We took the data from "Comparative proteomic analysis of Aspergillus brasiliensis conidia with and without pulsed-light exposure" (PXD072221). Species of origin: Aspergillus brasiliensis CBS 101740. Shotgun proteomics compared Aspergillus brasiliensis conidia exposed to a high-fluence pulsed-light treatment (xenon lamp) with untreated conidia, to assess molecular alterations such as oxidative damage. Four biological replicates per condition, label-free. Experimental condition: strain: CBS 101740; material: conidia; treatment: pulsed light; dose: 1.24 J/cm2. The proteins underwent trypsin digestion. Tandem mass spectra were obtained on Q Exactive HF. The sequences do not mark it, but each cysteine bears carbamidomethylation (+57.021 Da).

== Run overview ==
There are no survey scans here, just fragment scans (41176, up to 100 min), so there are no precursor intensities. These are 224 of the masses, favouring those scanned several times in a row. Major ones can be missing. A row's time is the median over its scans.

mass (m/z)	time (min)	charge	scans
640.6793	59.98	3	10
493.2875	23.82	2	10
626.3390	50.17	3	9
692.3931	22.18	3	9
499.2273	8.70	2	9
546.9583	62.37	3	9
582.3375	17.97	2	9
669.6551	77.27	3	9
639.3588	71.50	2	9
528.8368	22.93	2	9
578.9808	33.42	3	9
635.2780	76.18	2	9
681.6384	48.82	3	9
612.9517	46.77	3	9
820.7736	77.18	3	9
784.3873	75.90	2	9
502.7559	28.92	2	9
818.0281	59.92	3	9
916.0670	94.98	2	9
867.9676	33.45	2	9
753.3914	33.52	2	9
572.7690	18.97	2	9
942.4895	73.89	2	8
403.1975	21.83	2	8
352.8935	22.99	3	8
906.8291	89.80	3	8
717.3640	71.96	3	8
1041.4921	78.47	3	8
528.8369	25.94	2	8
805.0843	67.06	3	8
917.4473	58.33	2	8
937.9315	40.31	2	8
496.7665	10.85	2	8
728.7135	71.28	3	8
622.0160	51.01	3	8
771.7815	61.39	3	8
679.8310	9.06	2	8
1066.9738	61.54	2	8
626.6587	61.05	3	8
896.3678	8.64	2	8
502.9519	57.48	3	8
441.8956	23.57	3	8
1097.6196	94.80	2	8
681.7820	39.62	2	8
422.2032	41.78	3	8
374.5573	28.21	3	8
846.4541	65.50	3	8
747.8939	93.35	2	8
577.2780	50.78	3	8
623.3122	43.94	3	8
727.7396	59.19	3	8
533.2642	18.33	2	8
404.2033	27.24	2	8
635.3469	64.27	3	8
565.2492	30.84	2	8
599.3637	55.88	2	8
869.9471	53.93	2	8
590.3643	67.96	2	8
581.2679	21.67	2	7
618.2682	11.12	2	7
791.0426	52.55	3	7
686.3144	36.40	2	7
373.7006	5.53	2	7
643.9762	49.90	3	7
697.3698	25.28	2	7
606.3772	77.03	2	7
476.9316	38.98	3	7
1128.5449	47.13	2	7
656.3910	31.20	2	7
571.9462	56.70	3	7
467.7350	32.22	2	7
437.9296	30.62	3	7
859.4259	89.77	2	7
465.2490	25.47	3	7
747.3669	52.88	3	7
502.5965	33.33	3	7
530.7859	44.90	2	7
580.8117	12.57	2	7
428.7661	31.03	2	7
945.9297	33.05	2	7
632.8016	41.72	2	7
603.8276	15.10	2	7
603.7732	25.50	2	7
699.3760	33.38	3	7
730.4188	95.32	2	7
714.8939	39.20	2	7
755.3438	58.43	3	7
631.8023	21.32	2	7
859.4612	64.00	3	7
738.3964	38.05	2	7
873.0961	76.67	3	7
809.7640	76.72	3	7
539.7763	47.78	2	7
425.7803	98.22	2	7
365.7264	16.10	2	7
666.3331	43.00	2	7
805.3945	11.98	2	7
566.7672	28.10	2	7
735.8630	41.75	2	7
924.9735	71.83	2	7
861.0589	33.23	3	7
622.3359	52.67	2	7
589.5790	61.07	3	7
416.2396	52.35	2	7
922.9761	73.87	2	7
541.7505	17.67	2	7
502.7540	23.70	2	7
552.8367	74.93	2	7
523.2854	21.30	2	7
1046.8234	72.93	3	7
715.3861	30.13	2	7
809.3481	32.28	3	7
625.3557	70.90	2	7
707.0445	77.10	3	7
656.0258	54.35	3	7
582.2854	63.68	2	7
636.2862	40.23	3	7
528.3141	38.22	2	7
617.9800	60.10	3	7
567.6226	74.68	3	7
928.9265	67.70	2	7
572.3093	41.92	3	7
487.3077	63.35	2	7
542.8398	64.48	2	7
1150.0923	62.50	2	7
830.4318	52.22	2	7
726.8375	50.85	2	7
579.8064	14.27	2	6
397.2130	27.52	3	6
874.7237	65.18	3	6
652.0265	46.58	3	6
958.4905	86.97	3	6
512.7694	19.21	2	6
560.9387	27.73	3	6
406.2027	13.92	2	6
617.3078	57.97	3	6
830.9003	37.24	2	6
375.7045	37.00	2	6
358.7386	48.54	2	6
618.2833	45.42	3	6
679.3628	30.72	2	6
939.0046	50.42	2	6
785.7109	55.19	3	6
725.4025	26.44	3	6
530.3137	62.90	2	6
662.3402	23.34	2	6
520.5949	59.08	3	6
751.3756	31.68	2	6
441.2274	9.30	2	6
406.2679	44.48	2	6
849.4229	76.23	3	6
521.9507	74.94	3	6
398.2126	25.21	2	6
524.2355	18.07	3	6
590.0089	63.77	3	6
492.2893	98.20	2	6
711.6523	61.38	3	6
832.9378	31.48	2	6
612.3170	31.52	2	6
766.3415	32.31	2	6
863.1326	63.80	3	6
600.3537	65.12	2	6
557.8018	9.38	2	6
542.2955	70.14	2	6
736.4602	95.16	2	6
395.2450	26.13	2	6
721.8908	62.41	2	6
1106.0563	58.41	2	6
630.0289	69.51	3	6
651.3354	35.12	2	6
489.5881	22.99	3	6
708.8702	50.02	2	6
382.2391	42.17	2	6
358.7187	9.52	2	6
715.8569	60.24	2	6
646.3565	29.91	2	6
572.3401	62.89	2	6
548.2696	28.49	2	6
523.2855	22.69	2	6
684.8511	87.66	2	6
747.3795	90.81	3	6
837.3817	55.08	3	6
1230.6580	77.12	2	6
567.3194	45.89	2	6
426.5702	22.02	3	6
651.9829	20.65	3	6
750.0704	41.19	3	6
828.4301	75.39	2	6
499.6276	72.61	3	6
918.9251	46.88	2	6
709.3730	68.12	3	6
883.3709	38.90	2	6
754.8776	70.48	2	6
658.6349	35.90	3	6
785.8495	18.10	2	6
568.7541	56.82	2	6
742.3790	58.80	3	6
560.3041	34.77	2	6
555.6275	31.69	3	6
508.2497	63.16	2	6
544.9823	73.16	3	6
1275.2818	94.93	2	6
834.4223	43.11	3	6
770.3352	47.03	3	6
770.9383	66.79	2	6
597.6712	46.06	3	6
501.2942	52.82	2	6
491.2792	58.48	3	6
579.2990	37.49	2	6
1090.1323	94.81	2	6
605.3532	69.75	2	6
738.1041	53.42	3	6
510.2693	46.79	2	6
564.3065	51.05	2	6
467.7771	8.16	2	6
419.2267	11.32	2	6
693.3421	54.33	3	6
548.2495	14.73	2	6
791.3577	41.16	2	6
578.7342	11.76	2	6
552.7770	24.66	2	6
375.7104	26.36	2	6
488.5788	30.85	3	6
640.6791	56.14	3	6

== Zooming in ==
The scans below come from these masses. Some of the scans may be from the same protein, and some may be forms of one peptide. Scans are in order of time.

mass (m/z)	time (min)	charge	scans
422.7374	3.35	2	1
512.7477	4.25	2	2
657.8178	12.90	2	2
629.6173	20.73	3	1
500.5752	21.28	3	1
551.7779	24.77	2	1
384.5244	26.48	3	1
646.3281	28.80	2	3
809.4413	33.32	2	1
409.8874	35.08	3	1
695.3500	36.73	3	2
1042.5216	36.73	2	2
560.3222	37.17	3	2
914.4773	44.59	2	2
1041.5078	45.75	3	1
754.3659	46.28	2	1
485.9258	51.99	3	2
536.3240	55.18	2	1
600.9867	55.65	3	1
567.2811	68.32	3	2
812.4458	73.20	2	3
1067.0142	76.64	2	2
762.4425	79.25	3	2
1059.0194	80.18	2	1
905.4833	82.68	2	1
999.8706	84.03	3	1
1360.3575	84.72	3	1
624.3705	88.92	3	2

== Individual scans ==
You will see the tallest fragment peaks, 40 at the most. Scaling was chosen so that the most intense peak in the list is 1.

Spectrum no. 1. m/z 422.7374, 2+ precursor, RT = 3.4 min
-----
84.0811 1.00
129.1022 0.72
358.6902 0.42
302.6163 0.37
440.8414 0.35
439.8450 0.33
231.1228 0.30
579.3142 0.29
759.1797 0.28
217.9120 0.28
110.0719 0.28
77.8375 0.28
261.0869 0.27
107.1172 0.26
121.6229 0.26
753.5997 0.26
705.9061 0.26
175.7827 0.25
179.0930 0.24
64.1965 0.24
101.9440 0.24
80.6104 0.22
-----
ID: KHFPSTK
Estimated probability: 0.90
Protein: ATP citrate synthase (ASPBRDRAFT_113236, A0A1L9V0Q9)
Ions assigned:
- 84.0811: imm. K-NH3
- 129.1022: y1-H2O
- 358.6902: y6^2
- 579.3142: y5
- 110.0719: imm. H

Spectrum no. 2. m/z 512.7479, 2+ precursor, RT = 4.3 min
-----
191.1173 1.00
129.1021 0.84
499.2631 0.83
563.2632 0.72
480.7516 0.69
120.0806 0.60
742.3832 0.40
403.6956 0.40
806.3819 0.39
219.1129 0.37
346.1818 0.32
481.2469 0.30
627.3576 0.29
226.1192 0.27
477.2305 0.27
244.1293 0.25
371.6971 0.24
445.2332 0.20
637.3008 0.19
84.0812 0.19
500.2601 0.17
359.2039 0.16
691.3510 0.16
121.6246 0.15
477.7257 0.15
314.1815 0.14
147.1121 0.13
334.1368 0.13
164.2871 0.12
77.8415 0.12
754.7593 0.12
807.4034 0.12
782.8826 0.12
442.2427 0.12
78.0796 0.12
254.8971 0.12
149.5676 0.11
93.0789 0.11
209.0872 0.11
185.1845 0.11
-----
ID: AFDKGM[Oxidation]SPR
Estimated probability: 0.99
Protein: ATP citrate synthase (ASPBRDRAFT_113236, A0A1L9V0Q9)
Ions assigned:
- 191.1173: a2
- 499.2631: y5-CH4SO
- 563.2632: y5
- 480.7516: prec-CH4SO^2
- 120.0806: imm. F
- 742.3832: y7-CH4SO
- 403.6956: y7^2
- 806.3819: y7
- 219.1129: b2
- 346.1818: y6^2
- 627.3576: y6-CH4SO
- 477.2305: y8^2
- 371.6971: y7-CH4SO^2
- 445.2332: y8-CH4SO^2
- 84.0812: imm. K-NH3
- 359.2039: y3
- 691.3510: y6
- 314.1815: y6-CH4SO^2
- 334.1368: b3
- 442.2427: y4-CH4SO

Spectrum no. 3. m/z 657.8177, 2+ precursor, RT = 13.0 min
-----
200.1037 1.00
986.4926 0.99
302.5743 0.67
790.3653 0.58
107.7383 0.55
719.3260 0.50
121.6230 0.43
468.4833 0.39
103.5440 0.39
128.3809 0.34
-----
ID: AQEPVAASAGEER
Estimated probability: 0.90
Protein: Sphingolipid long chain base-responsive protein LSP1 (ASPBRDRAFT_25232, A0A1L9V0Y8)
Ions assigned:
- 200.1037: b2
- 986.4926: y10
- 790.3653: y8
- 719.3260: y7

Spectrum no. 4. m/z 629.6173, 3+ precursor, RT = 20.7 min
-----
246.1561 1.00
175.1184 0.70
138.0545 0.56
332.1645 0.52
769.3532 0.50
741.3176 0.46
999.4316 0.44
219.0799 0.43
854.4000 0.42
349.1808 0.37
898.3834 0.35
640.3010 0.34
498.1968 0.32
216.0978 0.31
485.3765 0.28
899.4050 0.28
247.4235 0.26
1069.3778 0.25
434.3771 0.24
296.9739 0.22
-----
ID: SQEQSATGVTEEQYSSR
Estimated probability: 0.90
Protein: Sphingolipid long chain base-responsive protein LSP1 (ASPBRDRAFT_25232, A0A1L9V0Y8)
Ions assigned:
- 175.1184: y1
- 999.4316: y8
- 349.1808: y3
- 898.3834: y7
- 640.3010: y5
- 216.0978: b2

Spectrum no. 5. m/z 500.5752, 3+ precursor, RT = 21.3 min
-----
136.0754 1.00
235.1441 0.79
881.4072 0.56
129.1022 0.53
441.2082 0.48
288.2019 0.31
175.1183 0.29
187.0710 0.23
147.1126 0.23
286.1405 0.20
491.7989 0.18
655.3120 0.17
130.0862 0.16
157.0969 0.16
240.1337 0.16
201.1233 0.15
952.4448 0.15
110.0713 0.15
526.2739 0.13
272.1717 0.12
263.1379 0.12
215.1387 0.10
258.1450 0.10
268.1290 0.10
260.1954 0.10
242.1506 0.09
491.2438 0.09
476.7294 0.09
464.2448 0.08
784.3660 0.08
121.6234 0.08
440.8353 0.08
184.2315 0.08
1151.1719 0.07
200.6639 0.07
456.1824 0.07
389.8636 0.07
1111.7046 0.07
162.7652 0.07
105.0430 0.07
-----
ID: YVEGVAPEEHVDR
Estimated probability: 0.99
Protein: Sphingolipid long chain base-responsive protein LSP1 (ASPBRDRAFT_25232, A0A1L9V0Y8)
Ions assigned:
- 136.0754: imm. Y
- 235.1441: a2
- 881.4072: y7
- 129.1022: int(GV-CO)
- 441.2082: y7^2
- 175.1183: y1
- 187.0710: int(EG)
- 286.1405: int(VEG)
- 655.3120: y5
- 157.0969: int(GV)
- 952.4448: y8
- 110.0713: imm. H
- 526.2739: y4
- 263.1379: b2
- 268.1290: int(VEG-H2O)
- 476.7294: y8^2

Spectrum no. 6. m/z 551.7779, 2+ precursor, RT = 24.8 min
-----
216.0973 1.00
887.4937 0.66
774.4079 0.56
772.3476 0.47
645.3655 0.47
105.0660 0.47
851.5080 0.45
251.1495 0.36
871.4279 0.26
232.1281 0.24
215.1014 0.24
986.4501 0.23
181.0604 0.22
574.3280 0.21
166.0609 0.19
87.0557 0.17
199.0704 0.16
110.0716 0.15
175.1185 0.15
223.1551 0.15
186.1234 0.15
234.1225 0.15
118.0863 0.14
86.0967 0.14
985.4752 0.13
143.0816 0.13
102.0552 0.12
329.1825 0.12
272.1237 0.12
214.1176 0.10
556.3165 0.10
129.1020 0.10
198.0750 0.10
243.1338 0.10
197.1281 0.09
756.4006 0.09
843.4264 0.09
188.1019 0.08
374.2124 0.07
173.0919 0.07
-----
ID: GGSEGRVEVNV
Estimated probability: 0.90
Protein: ATP citrate synthase (ASPBRDRAFT_113236, A0A1L9V0Q9)
Ions assigned:
- 772.3476: b8
- 871.4279: b9
- 232.1281: y2
- 215.1014: y2-NH3
- 87.0557: a2
- 118.0863: y1
- 985.4752: b10
- 102.0552: imm. E
- 214.1176: y2-H2O
- 843.4264: a9
Likely co-fragmented peptide: SQLEASIQAR/2 at m/z 551.80, with y1 175.1185, b2 216.0973, b3 329.1825, y3 374.2124, y5 574.3280, y6 645.3655, y7 774.4079, y8 887.4937

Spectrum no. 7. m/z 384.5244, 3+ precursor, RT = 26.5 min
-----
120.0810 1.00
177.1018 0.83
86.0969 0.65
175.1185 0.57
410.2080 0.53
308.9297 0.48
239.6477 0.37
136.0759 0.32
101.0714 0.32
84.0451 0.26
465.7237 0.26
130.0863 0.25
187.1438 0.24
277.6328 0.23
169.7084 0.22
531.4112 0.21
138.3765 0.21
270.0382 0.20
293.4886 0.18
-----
ID: GFQPEDFRR
Estimated probability: 0.55
Protein: Serine hydroxymethyltransferase (ASPBRDRAFT_161811, A0A1L9U748), if the peptide is right
Ions assigned:
- 120.0810: imm. F
- 177.1018: a2
- 175.1185: y1
- 410.2080: y6^2
- 239.6477: y3^2
- 101.0714: imm. Q
- 84.0451: imm. E-H2O
- 465.7237: y7-NH3^2

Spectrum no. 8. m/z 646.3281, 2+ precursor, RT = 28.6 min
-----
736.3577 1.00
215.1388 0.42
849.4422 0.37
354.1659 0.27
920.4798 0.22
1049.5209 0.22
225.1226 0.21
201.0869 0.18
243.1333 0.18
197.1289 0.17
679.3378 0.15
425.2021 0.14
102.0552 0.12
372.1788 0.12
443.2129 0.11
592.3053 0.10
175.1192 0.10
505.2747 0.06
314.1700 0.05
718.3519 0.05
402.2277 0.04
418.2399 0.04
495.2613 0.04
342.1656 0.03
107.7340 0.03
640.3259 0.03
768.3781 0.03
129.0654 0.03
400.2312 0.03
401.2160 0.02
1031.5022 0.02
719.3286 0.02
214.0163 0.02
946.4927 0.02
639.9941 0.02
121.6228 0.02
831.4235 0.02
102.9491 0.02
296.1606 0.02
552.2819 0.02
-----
ID: EIEALGSSSGSVR
Estimated probability: 0.99
Protein: Peptidyl-prolyl cis-trans isomerase (ASPBRDRAFT_42598, A0A1L9UMX5)
Ions assigned:
- 736.3577: y8
- 215.1388: a2
- 849.4422: y9
- 354.1659: b3-H2O
- 920.4798: y10
- 1049.5209: y11
- 225.1226: b2-H2O
- 201.0869: int(EA)
- 243.1333: b2
- 679.3378: y7
- 425.2021: b4-H2O
- 102.0552: a1
- 372.1788: b3
- 443.2129: b4
- 592.3053: y6
- 175.1192: y1
- 505.2747: y5
- 314.1700: int(IEA)
- 718.3519: y8-H2O
- 418.2399: y4
- 400.2312: y4-H2O
- 401.2160: y4-NH3
- 1031.5022: y11-H2O
- 719.3286: y8-NH3
- 296.1606: int(IEA-H2O)

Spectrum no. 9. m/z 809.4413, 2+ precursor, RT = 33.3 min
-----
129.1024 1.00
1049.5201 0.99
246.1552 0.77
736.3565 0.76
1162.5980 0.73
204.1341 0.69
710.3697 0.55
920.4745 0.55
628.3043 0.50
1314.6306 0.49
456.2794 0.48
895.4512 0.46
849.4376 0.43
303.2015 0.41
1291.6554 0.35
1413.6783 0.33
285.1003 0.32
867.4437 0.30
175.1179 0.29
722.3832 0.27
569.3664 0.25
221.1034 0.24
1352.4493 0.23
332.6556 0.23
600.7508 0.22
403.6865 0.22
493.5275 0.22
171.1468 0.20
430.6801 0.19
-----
Against scan 8, the neutral mass is about 326.23 Da heavier. Shared peaks include that scan's y1, y8, y9, y10 and y11. Moved by the same mass: scan 8's b2 to 569.3664 (b5 here).
ID: VVKEIEALGSSSGSVR
Estimated probability: 0.99
Protein: Peptidyl-prolyl cis-trans isomerase (ASPBRDRAFT_42598, A0A1L9UMX5)
Ions assigned:
- 1049.5201: y11
- 736.3565: y8
- 1162.5980: y12
- 710.3697: y14^2
- 920.4745: y10
- 456.2794: b4
- 849.4376: y9
- 1291.6554: y13
- 175.1179: y1
- 722.3832: b15^2
- 569.3664: b5
- 171.1468: a2

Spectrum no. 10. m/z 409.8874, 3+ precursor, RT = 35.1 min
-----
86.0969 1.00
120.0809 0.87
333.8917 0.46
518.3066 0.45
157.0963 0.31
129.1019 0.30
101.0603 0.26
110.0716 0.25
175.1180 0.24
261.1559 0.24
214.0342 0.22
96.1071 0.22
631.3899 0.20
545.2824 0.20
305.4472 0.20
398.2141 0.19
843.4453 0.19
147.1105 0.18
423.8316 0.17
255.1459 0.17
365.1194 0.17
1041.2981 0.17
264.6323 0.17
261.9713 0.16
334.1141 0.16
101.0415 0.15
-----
ID: SPLSNALFHNK
Estimated probability: 0.90
Protein: ATP citrate synthase (ASPBRDRAFT_113236, A0A1L9V0Q9)
Ions assigned:
- 86.0969: imm. L/I
- 120.0809: imm. F
- 157.0963: a2
- 129.1019: y1-H2O
- 110.0716: imm. H
- 261.1559: y2
- 545.2824: y4
- 398.2141: y3
- 843.4453: y7
- 147.1105: y1
- 264.6323: y4-NH3^2

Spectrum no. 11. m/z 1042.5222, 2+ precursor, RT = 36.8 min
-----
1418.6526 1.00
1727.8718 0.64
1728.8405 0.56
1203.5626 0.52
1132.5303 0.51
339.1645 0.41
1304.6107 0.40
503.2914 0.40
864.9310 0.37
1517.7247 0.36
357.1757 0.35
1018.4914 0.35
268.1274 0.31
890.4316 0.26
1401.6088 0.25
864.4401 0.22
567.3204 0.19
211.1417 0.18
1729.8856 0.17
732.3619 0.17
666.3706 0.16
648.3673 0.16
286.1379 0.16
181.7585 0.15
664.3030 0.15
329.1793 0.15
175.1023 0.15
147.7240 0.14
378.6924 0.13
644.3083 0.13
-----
ID: PTSAPLVNTANGASANDNITR
Estimated probability: 0.99
Protein: ATP citrate synthase (ASPBRDRAFT_113236, A0A1L9V0Q9)
Ions assigned:
- 1418.6526: y14
- 1727.8718: y17
- 1203.5626: y12
- 1132.5303: y11
- 339.1645: b4-H2O
- 1304.6107: y13
- 503.2914: y4
- 1517.7247: y15
- 357.1757: b4
- 1018.4914: y10
- 268.1274: b3-H2O
- 890.4316: y8
- 1401.6088: y14-NH3
- 864.4401: y17^2
- 567.3204: b6
- 211.1417: int(PL)
- 732.3619: y6
- 666.3706: b7
- 648.3673: b7-H2O
- 286.1379: b3
- 329.1793: a4
- 644.3083: y13-NH3^2

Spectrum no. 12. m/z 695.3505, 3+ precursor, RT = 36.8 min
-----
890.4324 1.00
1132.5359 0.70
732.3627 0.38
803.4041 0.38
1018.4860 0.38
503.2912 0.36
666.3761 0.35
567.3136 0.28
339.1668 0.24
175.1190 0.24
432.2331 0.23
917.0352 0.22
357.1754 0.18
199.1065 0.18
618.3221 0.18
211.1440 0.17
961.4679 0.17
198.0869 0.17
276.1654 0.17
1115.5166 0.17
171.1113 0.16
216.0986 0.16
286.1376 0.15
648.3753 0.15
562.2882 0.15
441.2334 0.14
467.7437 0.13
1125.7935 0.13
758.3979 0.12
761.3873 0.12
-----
Same neutral mass as scan 11, at another charge and at about the same time. Recurring here: scan 11's b4, b6, b7, y4, y6, y8, y10 and y11.
ID: PTSAPLVNTANGASANDNITR
Estimated probability: 0.99
Protein: ATP citrate synthase (ASPBRDRAFT_113236, A0A1L9V0Q9)
Ions assigned:
- 890.4324: y8
- 1132.5359: y11
- 732.3627: y6
- 803.4041: y7
- 1018.4860: y10
- 503.2912: y4
- 666.3761: b7
- 567.3136: b6
- 339.1668: b4-H2O
- 175.1190: y1
- 357.1754: b4
- 199.1065: b2
- 618.3221: y5
- 211.1440: int(PL)
- 961.4679: y9
- 198.0869: int(NT-H2O)
- 276.1654: y2
- 1115.5166: y11-NH3
- 171.1113: a2
- 216.0986: int(NT)
- 286.1376: b3
- 648.3753: b7-H2O

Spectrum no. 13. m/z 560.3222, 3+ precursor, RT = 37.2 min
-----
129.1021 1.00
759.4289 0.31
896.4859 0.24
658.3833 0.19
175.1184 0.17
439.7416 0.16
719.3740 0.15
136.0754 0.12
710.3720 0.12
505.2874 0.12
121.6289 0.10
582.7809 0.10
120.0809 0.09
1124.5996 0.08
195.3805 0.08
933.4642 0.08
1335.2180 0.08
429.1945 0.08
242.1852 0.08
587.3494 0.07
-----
ID: LKEALDIHTAAVIER
Estimated probability: 0.99
Protein: Sphingolipid long chain base-responsive protein LSP1 (ASPBRDRAFT_25232, A0A1L9V0Y8)
Ions assigned:
- 759.4289: y7
- 896.4859: y8
- 658.3833: y6
- 175.1184: y1
- 439.7416: y8-H2O^2
- 719.3740: y13^2
- 710.3720: y13-H2O^2
- 505.2874: y9^2
- 1124.5996: y10
- 429.1945: int(EALD)
- 242.1852: b2
- 587.3494: y5

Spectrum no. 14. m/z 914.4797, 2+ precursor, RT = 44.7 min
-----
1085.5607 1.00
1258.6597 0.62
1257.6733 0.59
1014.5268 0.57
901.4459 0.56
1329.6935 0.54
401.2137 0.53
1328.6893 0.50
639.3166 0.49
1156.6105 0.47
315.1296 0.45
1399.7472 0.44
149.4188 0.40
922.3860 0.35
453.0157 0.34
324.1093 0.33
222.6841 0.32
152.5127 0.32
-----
ID: no confident match

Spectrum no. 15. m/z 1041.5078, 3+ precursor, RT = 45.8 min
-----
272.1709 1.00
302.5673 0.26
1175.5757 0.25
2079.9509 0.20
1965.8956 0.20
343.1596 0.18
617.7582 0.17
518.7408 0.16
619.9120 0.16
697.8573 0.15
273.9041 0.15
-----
ID: DQVADGSVPEETLKTQEEEEVPRAPDPR as its M+1 isotope
Estimated probability: 0.60
Protein: Sphingolipid long chain base-responsive protein LSP1 (ASPBRDRAFT_25232, A0A1L9V0Y8), if the peptide is right
Ions assigned:
- 272.1709: y2
- 1175.5757: y20^2
- 343.1596: b3

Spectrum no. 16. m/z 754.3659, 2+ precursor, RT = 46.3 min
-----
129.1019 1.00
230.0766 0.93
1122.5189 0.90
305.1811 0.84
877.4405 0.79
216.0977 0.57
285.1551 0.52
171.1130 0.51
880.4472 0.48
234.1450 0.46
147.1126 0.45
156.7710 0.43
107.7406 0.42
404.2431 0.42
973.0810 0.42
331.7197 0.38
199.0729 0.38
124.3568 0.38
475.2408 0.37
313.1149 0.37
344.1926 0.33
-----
ID: IGNTGGMMDNIVASK
Estimated probability: 0.99
Protein: ATP citrate synthase (ASPBRDRAFT_113236, A0A1L9V0Q9)
Ions assigned:
- 129.1019: y1-H2O
- 230.0766: int(DN)
- 1122.5189: y11
- 305.1811: y3
- 877.4405: y8
- 216.0977: int(NT)
- 285.1551: b3
- 171.1130: b2
- 234.1450: y2
- 147.1126: y1
- 404.2431: y4

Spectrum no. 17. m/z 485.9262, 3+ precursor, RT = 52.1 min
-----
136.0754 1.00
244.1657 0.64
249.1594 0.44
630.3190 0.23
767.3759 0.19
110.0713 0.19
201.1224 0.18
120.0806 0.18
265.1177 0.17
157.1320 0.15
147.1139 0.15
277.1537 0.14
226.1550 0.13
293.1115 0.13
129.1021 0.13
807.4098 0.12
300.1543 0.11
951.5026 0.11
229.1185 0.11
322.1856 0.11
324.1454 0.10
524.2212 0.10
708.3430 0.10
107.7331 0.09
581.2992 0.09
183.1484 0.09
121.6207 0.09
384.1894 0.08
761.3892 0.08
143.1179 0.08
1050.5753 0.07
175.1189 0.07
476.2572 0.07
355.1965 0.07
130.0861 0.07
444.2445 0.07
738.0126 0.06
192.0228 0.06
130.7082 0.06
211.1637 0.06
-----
ID: LYEVAIHWAEPK
Estimated probability: 0.99
Protein: Beta-lactamase-related domain-containing protein (ASPBRDRAFT_49174, A0A1L9U3N7)
Ions assigned:
- 136.0754: imm. Y
- 244.1657: y2
- 249.1594: a2
- 630.3190: y5
- 767.3759: y6
- 110.0713: imm. H
- 201.1224: int(EV-CO)
- 265.1177: int(YE-CO)
- 147.1139: y1
- 277.1537: b2
- 226.1550: y2-H2O
- 293.1115: int(YE)
- 129.1021: y1-H2O
- 300.1543: int(EVA)
- 951.5026: y8
- 229.1185: int(EV)
- 322.1856: int(AIH)
- 324.1454: int(HW)
- 524.2212: int(HWAE)
- 581.2992: y10-H2O^2
- 384.1894: y6^2
- 1050.5753: y9
- 476.2572: y8^2
- 355.1965: y3-H2O
- 130.0861: y1-NH3
- 444.2445: y4

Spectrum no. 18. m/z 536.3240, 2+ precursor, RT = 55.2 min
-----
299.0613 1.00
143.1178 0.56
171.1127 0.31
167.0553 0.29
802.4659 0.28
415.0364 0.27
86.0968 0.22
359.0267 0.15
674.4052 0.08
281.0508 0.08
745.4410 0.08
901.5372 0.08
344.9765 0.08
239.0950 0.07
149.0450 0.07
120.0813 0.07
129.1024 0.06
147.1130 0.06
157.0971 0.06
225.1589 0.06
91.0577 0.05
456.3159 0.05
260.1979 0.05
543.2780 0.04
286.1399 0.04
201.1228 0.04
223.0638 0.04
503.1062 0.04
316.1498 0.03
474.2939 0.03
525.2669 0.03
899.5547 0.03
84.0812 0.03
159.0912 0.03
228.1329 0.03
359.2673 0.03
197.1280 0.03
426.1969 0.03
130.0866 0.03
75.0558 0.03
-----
ID: GIVGASLDVIK
Estimated probability: 0.99
Protein: Large ribosomal subunit protein eL24-related N-terminal domain-containing protein (ASPBRDRAFT_56740, A0A1L9UEA9)
Ions assigned:
- 143.1178: a2
- 171.1127: b2
- 802.4659: y8
- 86.0968: imm. L/I
- 674.4052: y6
- 745.4410: y7
- 901.5372: y9
- 129.1024: y1-H2O
- 147.1130: y1
- 260.1979: y2
- 316.1498: int(SLD)
- 474.2939: y4
- 84.0812: imm. K-NH3
- 228.1329: int(VGA)
- 359.2673: y3
- 130.0866: y1-NH3

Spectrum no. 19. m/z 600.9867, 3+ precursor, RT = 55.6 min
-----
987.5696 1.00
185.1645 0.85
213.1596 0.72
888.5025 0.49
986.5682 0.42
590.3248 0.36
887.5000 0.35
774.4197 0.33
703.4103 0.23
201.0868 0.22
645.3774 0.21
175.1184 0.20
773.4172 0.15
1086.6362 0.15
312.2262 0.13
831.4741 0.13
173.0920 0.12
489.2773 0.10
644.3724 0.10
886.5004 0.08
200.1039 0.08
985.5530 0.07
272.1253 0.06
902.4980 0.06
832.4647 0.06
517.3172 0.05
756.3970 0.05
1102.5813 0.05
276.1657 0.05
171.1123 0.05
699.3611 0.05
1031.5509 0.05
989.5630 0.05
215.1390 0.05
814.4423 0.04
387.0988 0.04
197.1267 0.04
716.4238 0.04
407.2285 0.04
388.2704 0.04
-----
ID: AEAQSLVAEAQLTNVTR
Estimated probability: 0.99
Protein: Sphingolipid long chain base-responsive protein LSP1 (ASPBRDRAFT_25232, A0A1L9V0Y8)
Ions assigned:
- 590.3248: y5
- 703.4103: y6
- 201.0868: b2
- 175.1184: y1
- 831.4741: y7
- 173.0920: a2
- 489.2773: y4
- 272.1253: b3
- 902.4980: y8
- 1102.5813: y10
- 276.1657: y2
- 699.3611: b7
- 1031.5509: y9
- 814.4423: y7-NH3
- 407.2285: y7-H2O^2

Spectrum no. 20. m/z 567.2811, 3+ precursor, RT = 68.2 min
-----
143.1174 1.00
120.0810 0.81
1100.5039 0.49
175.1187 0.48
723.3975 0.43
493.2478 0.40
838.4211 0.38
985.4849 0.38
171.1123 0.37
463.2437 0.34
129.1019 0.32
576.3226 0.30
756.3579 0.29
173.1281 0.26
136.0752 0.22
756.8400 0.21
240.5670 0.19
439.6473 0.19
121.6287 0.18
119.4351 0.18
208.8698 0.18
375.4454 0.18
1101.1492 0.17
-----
ID: AVQGMLDFDFICKR
Estimated probability: 0.99
Protein: ATP citrate synthase (ASPBRDRAFT_113236, A0A1L9V0Q9)
Ions assigned:
- 143.1174: a2
- 120.0810: imm. F
- 1100.5039: y8
- 175.1187: y1
- 723.3975: y5
- 493.2478: y7^2
- 838.4211: y6
- 985.4849: y7
- 171.1123: b2
- 463.2437: y3
- 576.3226: y4
- 756.3579: y12-H2O^2
- 756.8400: y12-NH3^2

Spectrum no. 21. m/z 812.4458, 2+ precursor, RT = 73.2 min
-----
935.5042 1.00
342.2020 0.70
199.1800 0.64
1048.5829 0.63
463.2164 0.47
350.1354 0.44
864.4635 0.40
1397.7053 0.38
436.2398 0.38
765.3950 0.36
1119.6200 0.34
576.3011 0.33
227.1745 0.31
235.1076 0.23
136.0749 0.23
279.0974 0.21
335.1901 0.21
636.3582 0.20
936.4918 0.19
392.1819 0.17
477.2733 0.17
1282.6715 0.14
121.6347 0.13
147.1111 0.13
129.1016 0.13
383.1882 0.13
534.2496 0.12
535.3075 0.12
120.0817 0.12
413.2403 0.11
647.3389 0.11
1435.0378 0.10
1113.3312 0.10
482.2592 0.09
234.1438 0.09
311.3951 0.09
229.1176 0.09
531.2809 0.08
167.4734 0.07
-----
ID: LLDYAIAVETVTTSK
Estimated probability: 0.99
Protein: ATP citrate synthase (ASPBRDRAFT_113236, A0A1L9V0Q9)
Ions assigned:
- 935.5042: y9
- 342.2020: b3
- 199.1800: a2
- 1048.5829: y10
- 463.2164: int(LDYA)
- 350.1354: int(DYA)
- 864.4635: y8
- 1397.7053: y13
- 436.2398: y4
- 765.3950: y7
- 1119.6200: y11
- 576.3011: b5
- 227.1745: b2
- 235.1076: int(YA)
- 136.0749: imm. Y
- 279.0974: int(DY)
- 335.1901: y3
- 636.3582: y6
- 392.1819: int(LDY)
- 1282.6715: y12
- 147.1111: y1
- 129.1016: y1-H2O
- 535.3075: y5
- 413.2403: int(IAVE)
- 234.1438: y2
- 229.1176: int(LD)

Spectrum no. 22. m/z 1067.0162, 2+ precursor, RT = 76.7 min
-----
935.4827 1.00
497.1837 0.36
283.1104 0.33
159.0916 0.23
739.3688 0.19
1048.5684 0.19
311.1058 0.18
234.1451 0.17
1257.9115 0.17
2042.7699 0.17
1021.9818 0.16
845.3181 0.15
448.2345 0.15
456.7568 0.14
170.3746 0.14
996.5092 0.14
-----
ID: M[Oxidation]YWGTSETLLPVYQDVSK
Estimated probability: 0.90
Protein: ATP citrate synthase (ASPBRDRAFT_113236, A0A1L9V0Q9)
Ions assigned:
- 935.4827: y8
- 497.1837: b3
- 283.1104: a2
- 159.0916: imm. W
- 739.3688: y6
- 1048.5684: y9
- 311.1058: b2
- 234.1451: y2
- 448.2345: y4

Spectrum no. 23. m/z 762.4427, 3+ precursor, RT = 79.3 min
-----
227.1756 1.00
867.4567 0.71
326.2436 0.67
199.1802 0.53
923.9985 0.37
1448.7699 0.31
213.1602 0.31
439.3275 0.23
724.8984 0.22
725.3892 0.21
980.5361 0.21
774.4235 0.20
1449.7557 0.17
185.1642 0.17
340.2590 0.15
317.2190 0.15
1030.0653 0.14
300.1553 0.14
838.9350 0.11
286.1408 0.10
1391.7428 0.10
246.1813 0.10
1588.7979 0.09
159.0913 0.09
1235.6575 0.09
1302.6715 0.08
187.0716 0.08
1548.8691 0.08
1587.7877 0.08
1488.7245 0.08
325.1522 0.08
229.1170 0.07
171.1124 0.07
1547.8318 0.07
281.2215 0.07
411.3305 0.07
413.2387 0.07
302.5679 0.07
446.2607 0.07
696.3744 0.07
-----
ID: ILVLLGEVGGVEEYRVIEAVK
Estimated probability: 0.99
Protein: ATP citrate synthase (ASPBRDRAFT_113236, A0A1L9V0Q9)
Ions assigned:
- 227.1756: b2
- 867.4567: y16^2
- 326.2436: b3
- 199.1802: a2
- 923.9985: y17^2
- 1448.7699: y13
- 213.1602: int(LV)
- 439.3275: b4
- 724.8984: y13^2
- 980.5361: y18^2
- 774.4235: y14^2
- 185.1642: int(LV-CO)
- 317.2190: y3
- 1030.0653: y19^2
- 300.1553: int(LGE)
- 838.9350: y15^2
- 286.1408: int(GEV)
- 1391.7428: y12
- 246.1813: y2
- 1235.6575: y10
- 187.0716: int(GE)
- 229.1170: int(EV)
- 171.1124: int(LG)
- 1547.8318: y14
- 411.3305: a4
- 413.2387: int(LLGE)
- 446.2607: y4
- 696.3744: y12^2

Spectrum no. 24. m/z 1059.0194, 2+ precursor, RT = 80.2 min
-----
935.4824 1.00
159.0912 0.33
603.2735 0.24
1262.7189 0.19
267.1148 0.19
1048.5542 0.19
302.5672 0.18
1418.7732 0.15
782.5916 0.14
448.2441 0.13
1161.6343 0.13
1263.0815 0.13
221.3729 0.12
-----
Compared with scan 22, this peptide measures about 15.99 Da lighter. Recurring here: that scan's y4, y8 and y9.
ID: MYWGTSETLLPVYQDVSK
Estimated probability: 0.90
Protein: ATP citrate synthase (ASPBRDRAFT_113236, A0A1L9V0Q9)
Ions assigned:
- 935.4824: y8
- 159.0912: imm. W
- 603.2735: int(PVYQD)
- 1262.7189: y11
- 267.1148: a2
- 1048.5542: y9
- 448.2441: y4
- 1161.6343: y10

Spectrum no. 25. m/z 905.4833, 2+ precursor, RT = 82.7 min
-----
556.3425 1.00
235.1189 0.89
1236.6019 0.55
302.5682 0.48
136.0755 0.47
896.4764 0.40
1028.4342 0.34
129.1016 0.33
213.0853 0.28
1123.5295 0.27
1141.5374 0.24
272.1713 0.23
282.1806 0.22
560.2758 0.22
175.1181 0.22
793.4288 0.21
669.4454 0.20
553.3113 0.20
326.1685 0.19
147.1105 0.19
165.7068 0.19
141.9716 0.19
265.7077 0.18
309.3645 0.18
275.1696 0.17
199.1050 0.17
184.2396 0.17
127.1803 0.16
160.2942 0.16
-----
ID: HPWDDITYLLPALQK
Estimated probability: 0.90
Protein: ATP citrate synthase (ASPBRDRAFT_113236, A0A1L9V0Q9)
Ions assigned:
- 556.3425: y5
- 235.1189: b2
- 1236.6019: b10-H2O
- 136.0755: imm. Y
- 896.4764: prec-H2O^2
- 1028.4342: b8
- 129.1016: y1-H2O
- 1123.5295: b9-H2O
- 1141.5374: b9
- 282.1806: int(LPA)
- 147.1105: y1
- 275.1696: y2

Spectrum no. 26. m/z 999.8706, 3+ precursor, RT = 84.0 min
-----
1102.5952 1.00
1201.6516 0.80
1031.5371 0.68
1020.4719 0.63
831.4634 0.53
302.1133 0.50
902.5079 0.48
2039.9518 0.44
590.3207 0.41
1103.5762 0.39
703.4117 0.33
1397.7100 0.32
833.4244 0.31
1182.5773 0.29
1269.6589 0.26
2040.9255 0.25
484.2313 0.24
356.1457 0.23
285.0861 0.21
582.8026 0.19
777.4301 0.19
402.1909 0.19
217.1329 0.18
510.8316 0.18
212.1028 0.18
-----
Compared with scan 19, the neutral mass is about 1196.65 Da heavier. Recurring here: scan 19's y5, y6, y7, y8, y9 and y10. Shifted by that mass: that scan's b2 to 1397.7100 (b12 here).
ID: IDTLEQELVRAEAQSLVAEAQLTNVTR
Estimated probability: 0.90
Protein: Sphingolipid long chain base-responsive protein LSP1 (ASPBRDRAFT_25232, A0A1L9V0Y8)
Ions assigned:
- 1102.5952: y10
- 1201.6516: y11
- 1031.5371: y9
- 831.4634: y7
- 902.5079: y8
- 590.3207: y5
- 703.4117: y6
- 1397.7100: b12
- 833.4244: b15-H2O^2
- 1269.6589: y23-NH3^2

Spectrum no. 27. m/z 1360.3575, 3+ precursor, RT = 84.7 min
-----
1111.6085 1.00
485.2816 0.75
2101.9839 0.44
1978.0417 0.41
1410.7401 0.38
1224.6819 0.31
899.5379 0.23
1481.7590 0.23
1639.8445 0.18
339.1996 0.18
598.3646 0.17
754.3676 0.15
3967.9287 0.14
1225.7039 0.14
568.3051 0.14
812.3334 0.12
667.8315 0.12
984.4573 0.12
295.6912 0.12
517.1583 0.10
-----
ID: QILEEAENDLRSWESTTVPIQSAAGELPDSTLLPAAAR
Estimated probability: 0.60
Protein: Sphingolipid long chain base-responsive protein LSP1 (ASPBRDRAFT_25232, A0A1L9V0Y8), if the peptide is right
Ions assigned:
- 1111.6085: y11
- 485.2816: y5
- 2101.9839: b18
- 1978.0417: y20
- 1410.7401: y14
- 1224.6819: y12
- 899.5379: y9
- 1481.7590: y15
- 1639.8445: y17
- 339.1996: int(PIQ)
- 598.3646: y6
- 568.3051: int(PIQSAA)

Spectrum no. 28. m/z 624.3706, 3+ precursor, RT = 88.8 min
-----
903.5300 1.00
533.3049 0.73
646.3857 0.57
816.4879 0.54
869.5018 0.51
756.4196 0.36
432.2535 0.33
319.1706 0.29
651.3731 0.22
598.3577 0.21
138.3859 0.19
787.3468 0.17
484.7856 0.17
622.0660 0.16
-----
ID: AGKDLISALVSGLLTIGSR
Estimated probability: 0.99
Protein: ATP citrate synthase (ASPBRDRAFT_113236, A0A1L9V0Q9)
Ions assigned:
- 903.5300: y9
- 533.3049: y5
- 646.3857: y6
- 816.4879: y8
- 869.5018: b9
- 756.4196: b8
- 432.2535: y4
- 319.1706: y3
- 598.3577: b6
- 484.7856: b10^2

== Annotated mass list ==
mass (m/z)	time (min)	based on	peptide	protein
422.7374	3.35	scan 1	KHFPSTK	ATP citrate synthase (A0A1L9V0Q9)
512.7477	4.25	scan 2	AFDKGM[Oxidation]SPR	ATP citrate synthase (A0A1L9V0Q9)
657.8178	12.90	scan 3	AQEPVAASAGEER	Sphingolipid long chain base-responsive protein LSP1 (A0A1L9V0Y8)
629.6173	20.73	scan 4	SQEQSATGVTEEQYSSR	Sphingolipid long chain base-responsive protein LSP1 (A0A1L9V0Y8)
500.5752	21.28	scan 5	YVEGVAPEEHVDR	Sphingolipid long chain base-responsive protein LSP1 (A0A1L9V0Y8)
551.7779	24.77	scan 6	GGSEGRVEVNV	ATP citrate synthase (A0A1L9V0Q9)
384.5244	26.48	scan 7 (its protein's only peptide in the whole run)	GFQPEDFRR (uncertain)	Serine hydroxymethyltransferase (A0A1L9U748), if the peptide is right (rests on one peptide)
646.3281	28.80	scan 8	EIEALGSSSGSVR	Peptidyl-prolyl cis-trans isomerase (A0A1L9UMX5)
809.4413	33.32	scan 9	VVKEIEALGSSSGSVR	Peptidyl-prolyl cis-trans isomerase (A0A1L9UMX5)
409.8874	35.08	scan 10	SPLSNALFHNK	ATP citrate synthase (A0A1L9V0Q9)
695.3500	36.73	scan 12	PTSAPLVNTANGASANDNITR	ATP citrate synthase (A0A1L9V0Q9)
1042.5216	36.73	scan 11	PTSAPLVNTANGASANDNITR	ATP citrate synthase (A0A1L9V0Q9)
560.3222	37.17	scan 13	LKEALDIHTAAVIER	Sphingolipid long chain base-responsive protein LSP1 (A0A1L9V0Y8)
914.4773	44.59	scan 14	unassigned	-
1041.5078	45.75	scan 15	DQVADGSVPEETLKTQEEEEVPRAPDPR as its M+1 isotope (uncertain)	Sphingolipid long chain base-responsive protein LSP1 (A0A1L9V0Y8), if the peptide is right
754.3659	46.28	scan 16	IGNTGGMMDNIVASK	ATP citrate synthase (A0A1L9V0Q9)
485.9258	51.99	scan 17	LYEVAIHWAEPK	Beta-lactamase-related domain-containing protein (A0A1L9U3N7)
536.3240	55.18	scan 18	GIVGASLDVIK	Large ribosomal subunit protein eL24-related N-terminal domain-containing protein (A0A1L9UEA9)
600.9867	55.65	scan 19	AEAQSLVAEAQLTNVTR	Sphingolipid long chain base-responsive protein LSP1 (A0A1L9V0Y8)
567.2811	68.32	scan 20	AVQGMLDFDFICKR	ATP citrate synthase (A0A1L9V0Q9)
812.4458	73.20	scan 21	LLDYAIAVETVTTSK	ATP citrate synthase (A0A1L9V0Q9)
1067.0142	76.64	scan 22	M[Oxidation]YWGTSETLLPVYQDVSK	ATP citrate synthase (A0A1L9V0Q9)
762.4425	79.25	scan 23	ILVLLGEVGGVEEYRVIEAVK	ATP citrate synthase (A0A1L9V0Q9)
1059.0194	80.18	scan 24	MYWGTSETLLPVYQDVSK	ATP citrate synthase (A0A1L9V0Q9)
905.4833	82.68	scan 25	HPWDDITYLLPALQK	ATP citrate synthase (A0A1L9V0Q9)
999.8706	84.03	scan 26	IDTLEQELVRAEAQSLVAEAQLTNVTR	Sphingolipid long chain base-responsive protein LSP1 (A0A1L9V0Y8)
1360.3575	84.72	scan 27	QILEEAENDLRSWESTTVPIQSAAGELPDSTLLPAAAR (uncertain)	Sphingolipid long chain base-responsive protein LSP1 (A0A1L9V0Y8), if the peptide is right
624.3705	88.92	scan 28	AGKDLISALVSGLLTIGSR	ATP citrate synthase (A0A1L9V0Q9)

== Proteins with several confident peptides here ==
- Scans 1, 2, 6, 10, 11, 12, 16, 20, 21, 22, 23, 24, 25 and 28: 12 peptides of ATP citrate synthase (ASPBRDRAFT_113236, A0A1L9V0Q9). These scans cover residues 2-22, 31-41, 53-66, 86-103, 181-195, 257-277, 461-479, 494-502, 541-562 and 631-656 of its 656 residues.
- Scans 3, 4, 5, 13, 19 and 26: 6 peptides of Sphingolipid long chain base-responsive protein LSP1 (ASPBRDRAFT_25232, A0A1L9V0Y8). These scans cover residues 520-546, 549-563, 741-753 and 763-792 of its 898 residues. Scans 15 and 27 may belong here too.
- Scans 8 and 9: 2 peptides of Peptidyl-prolyl cis-trans isomerase (ASPBRDRAFT_42598, A0A1L9UMX5). These scans cover residues 146-161 of its 174 residues.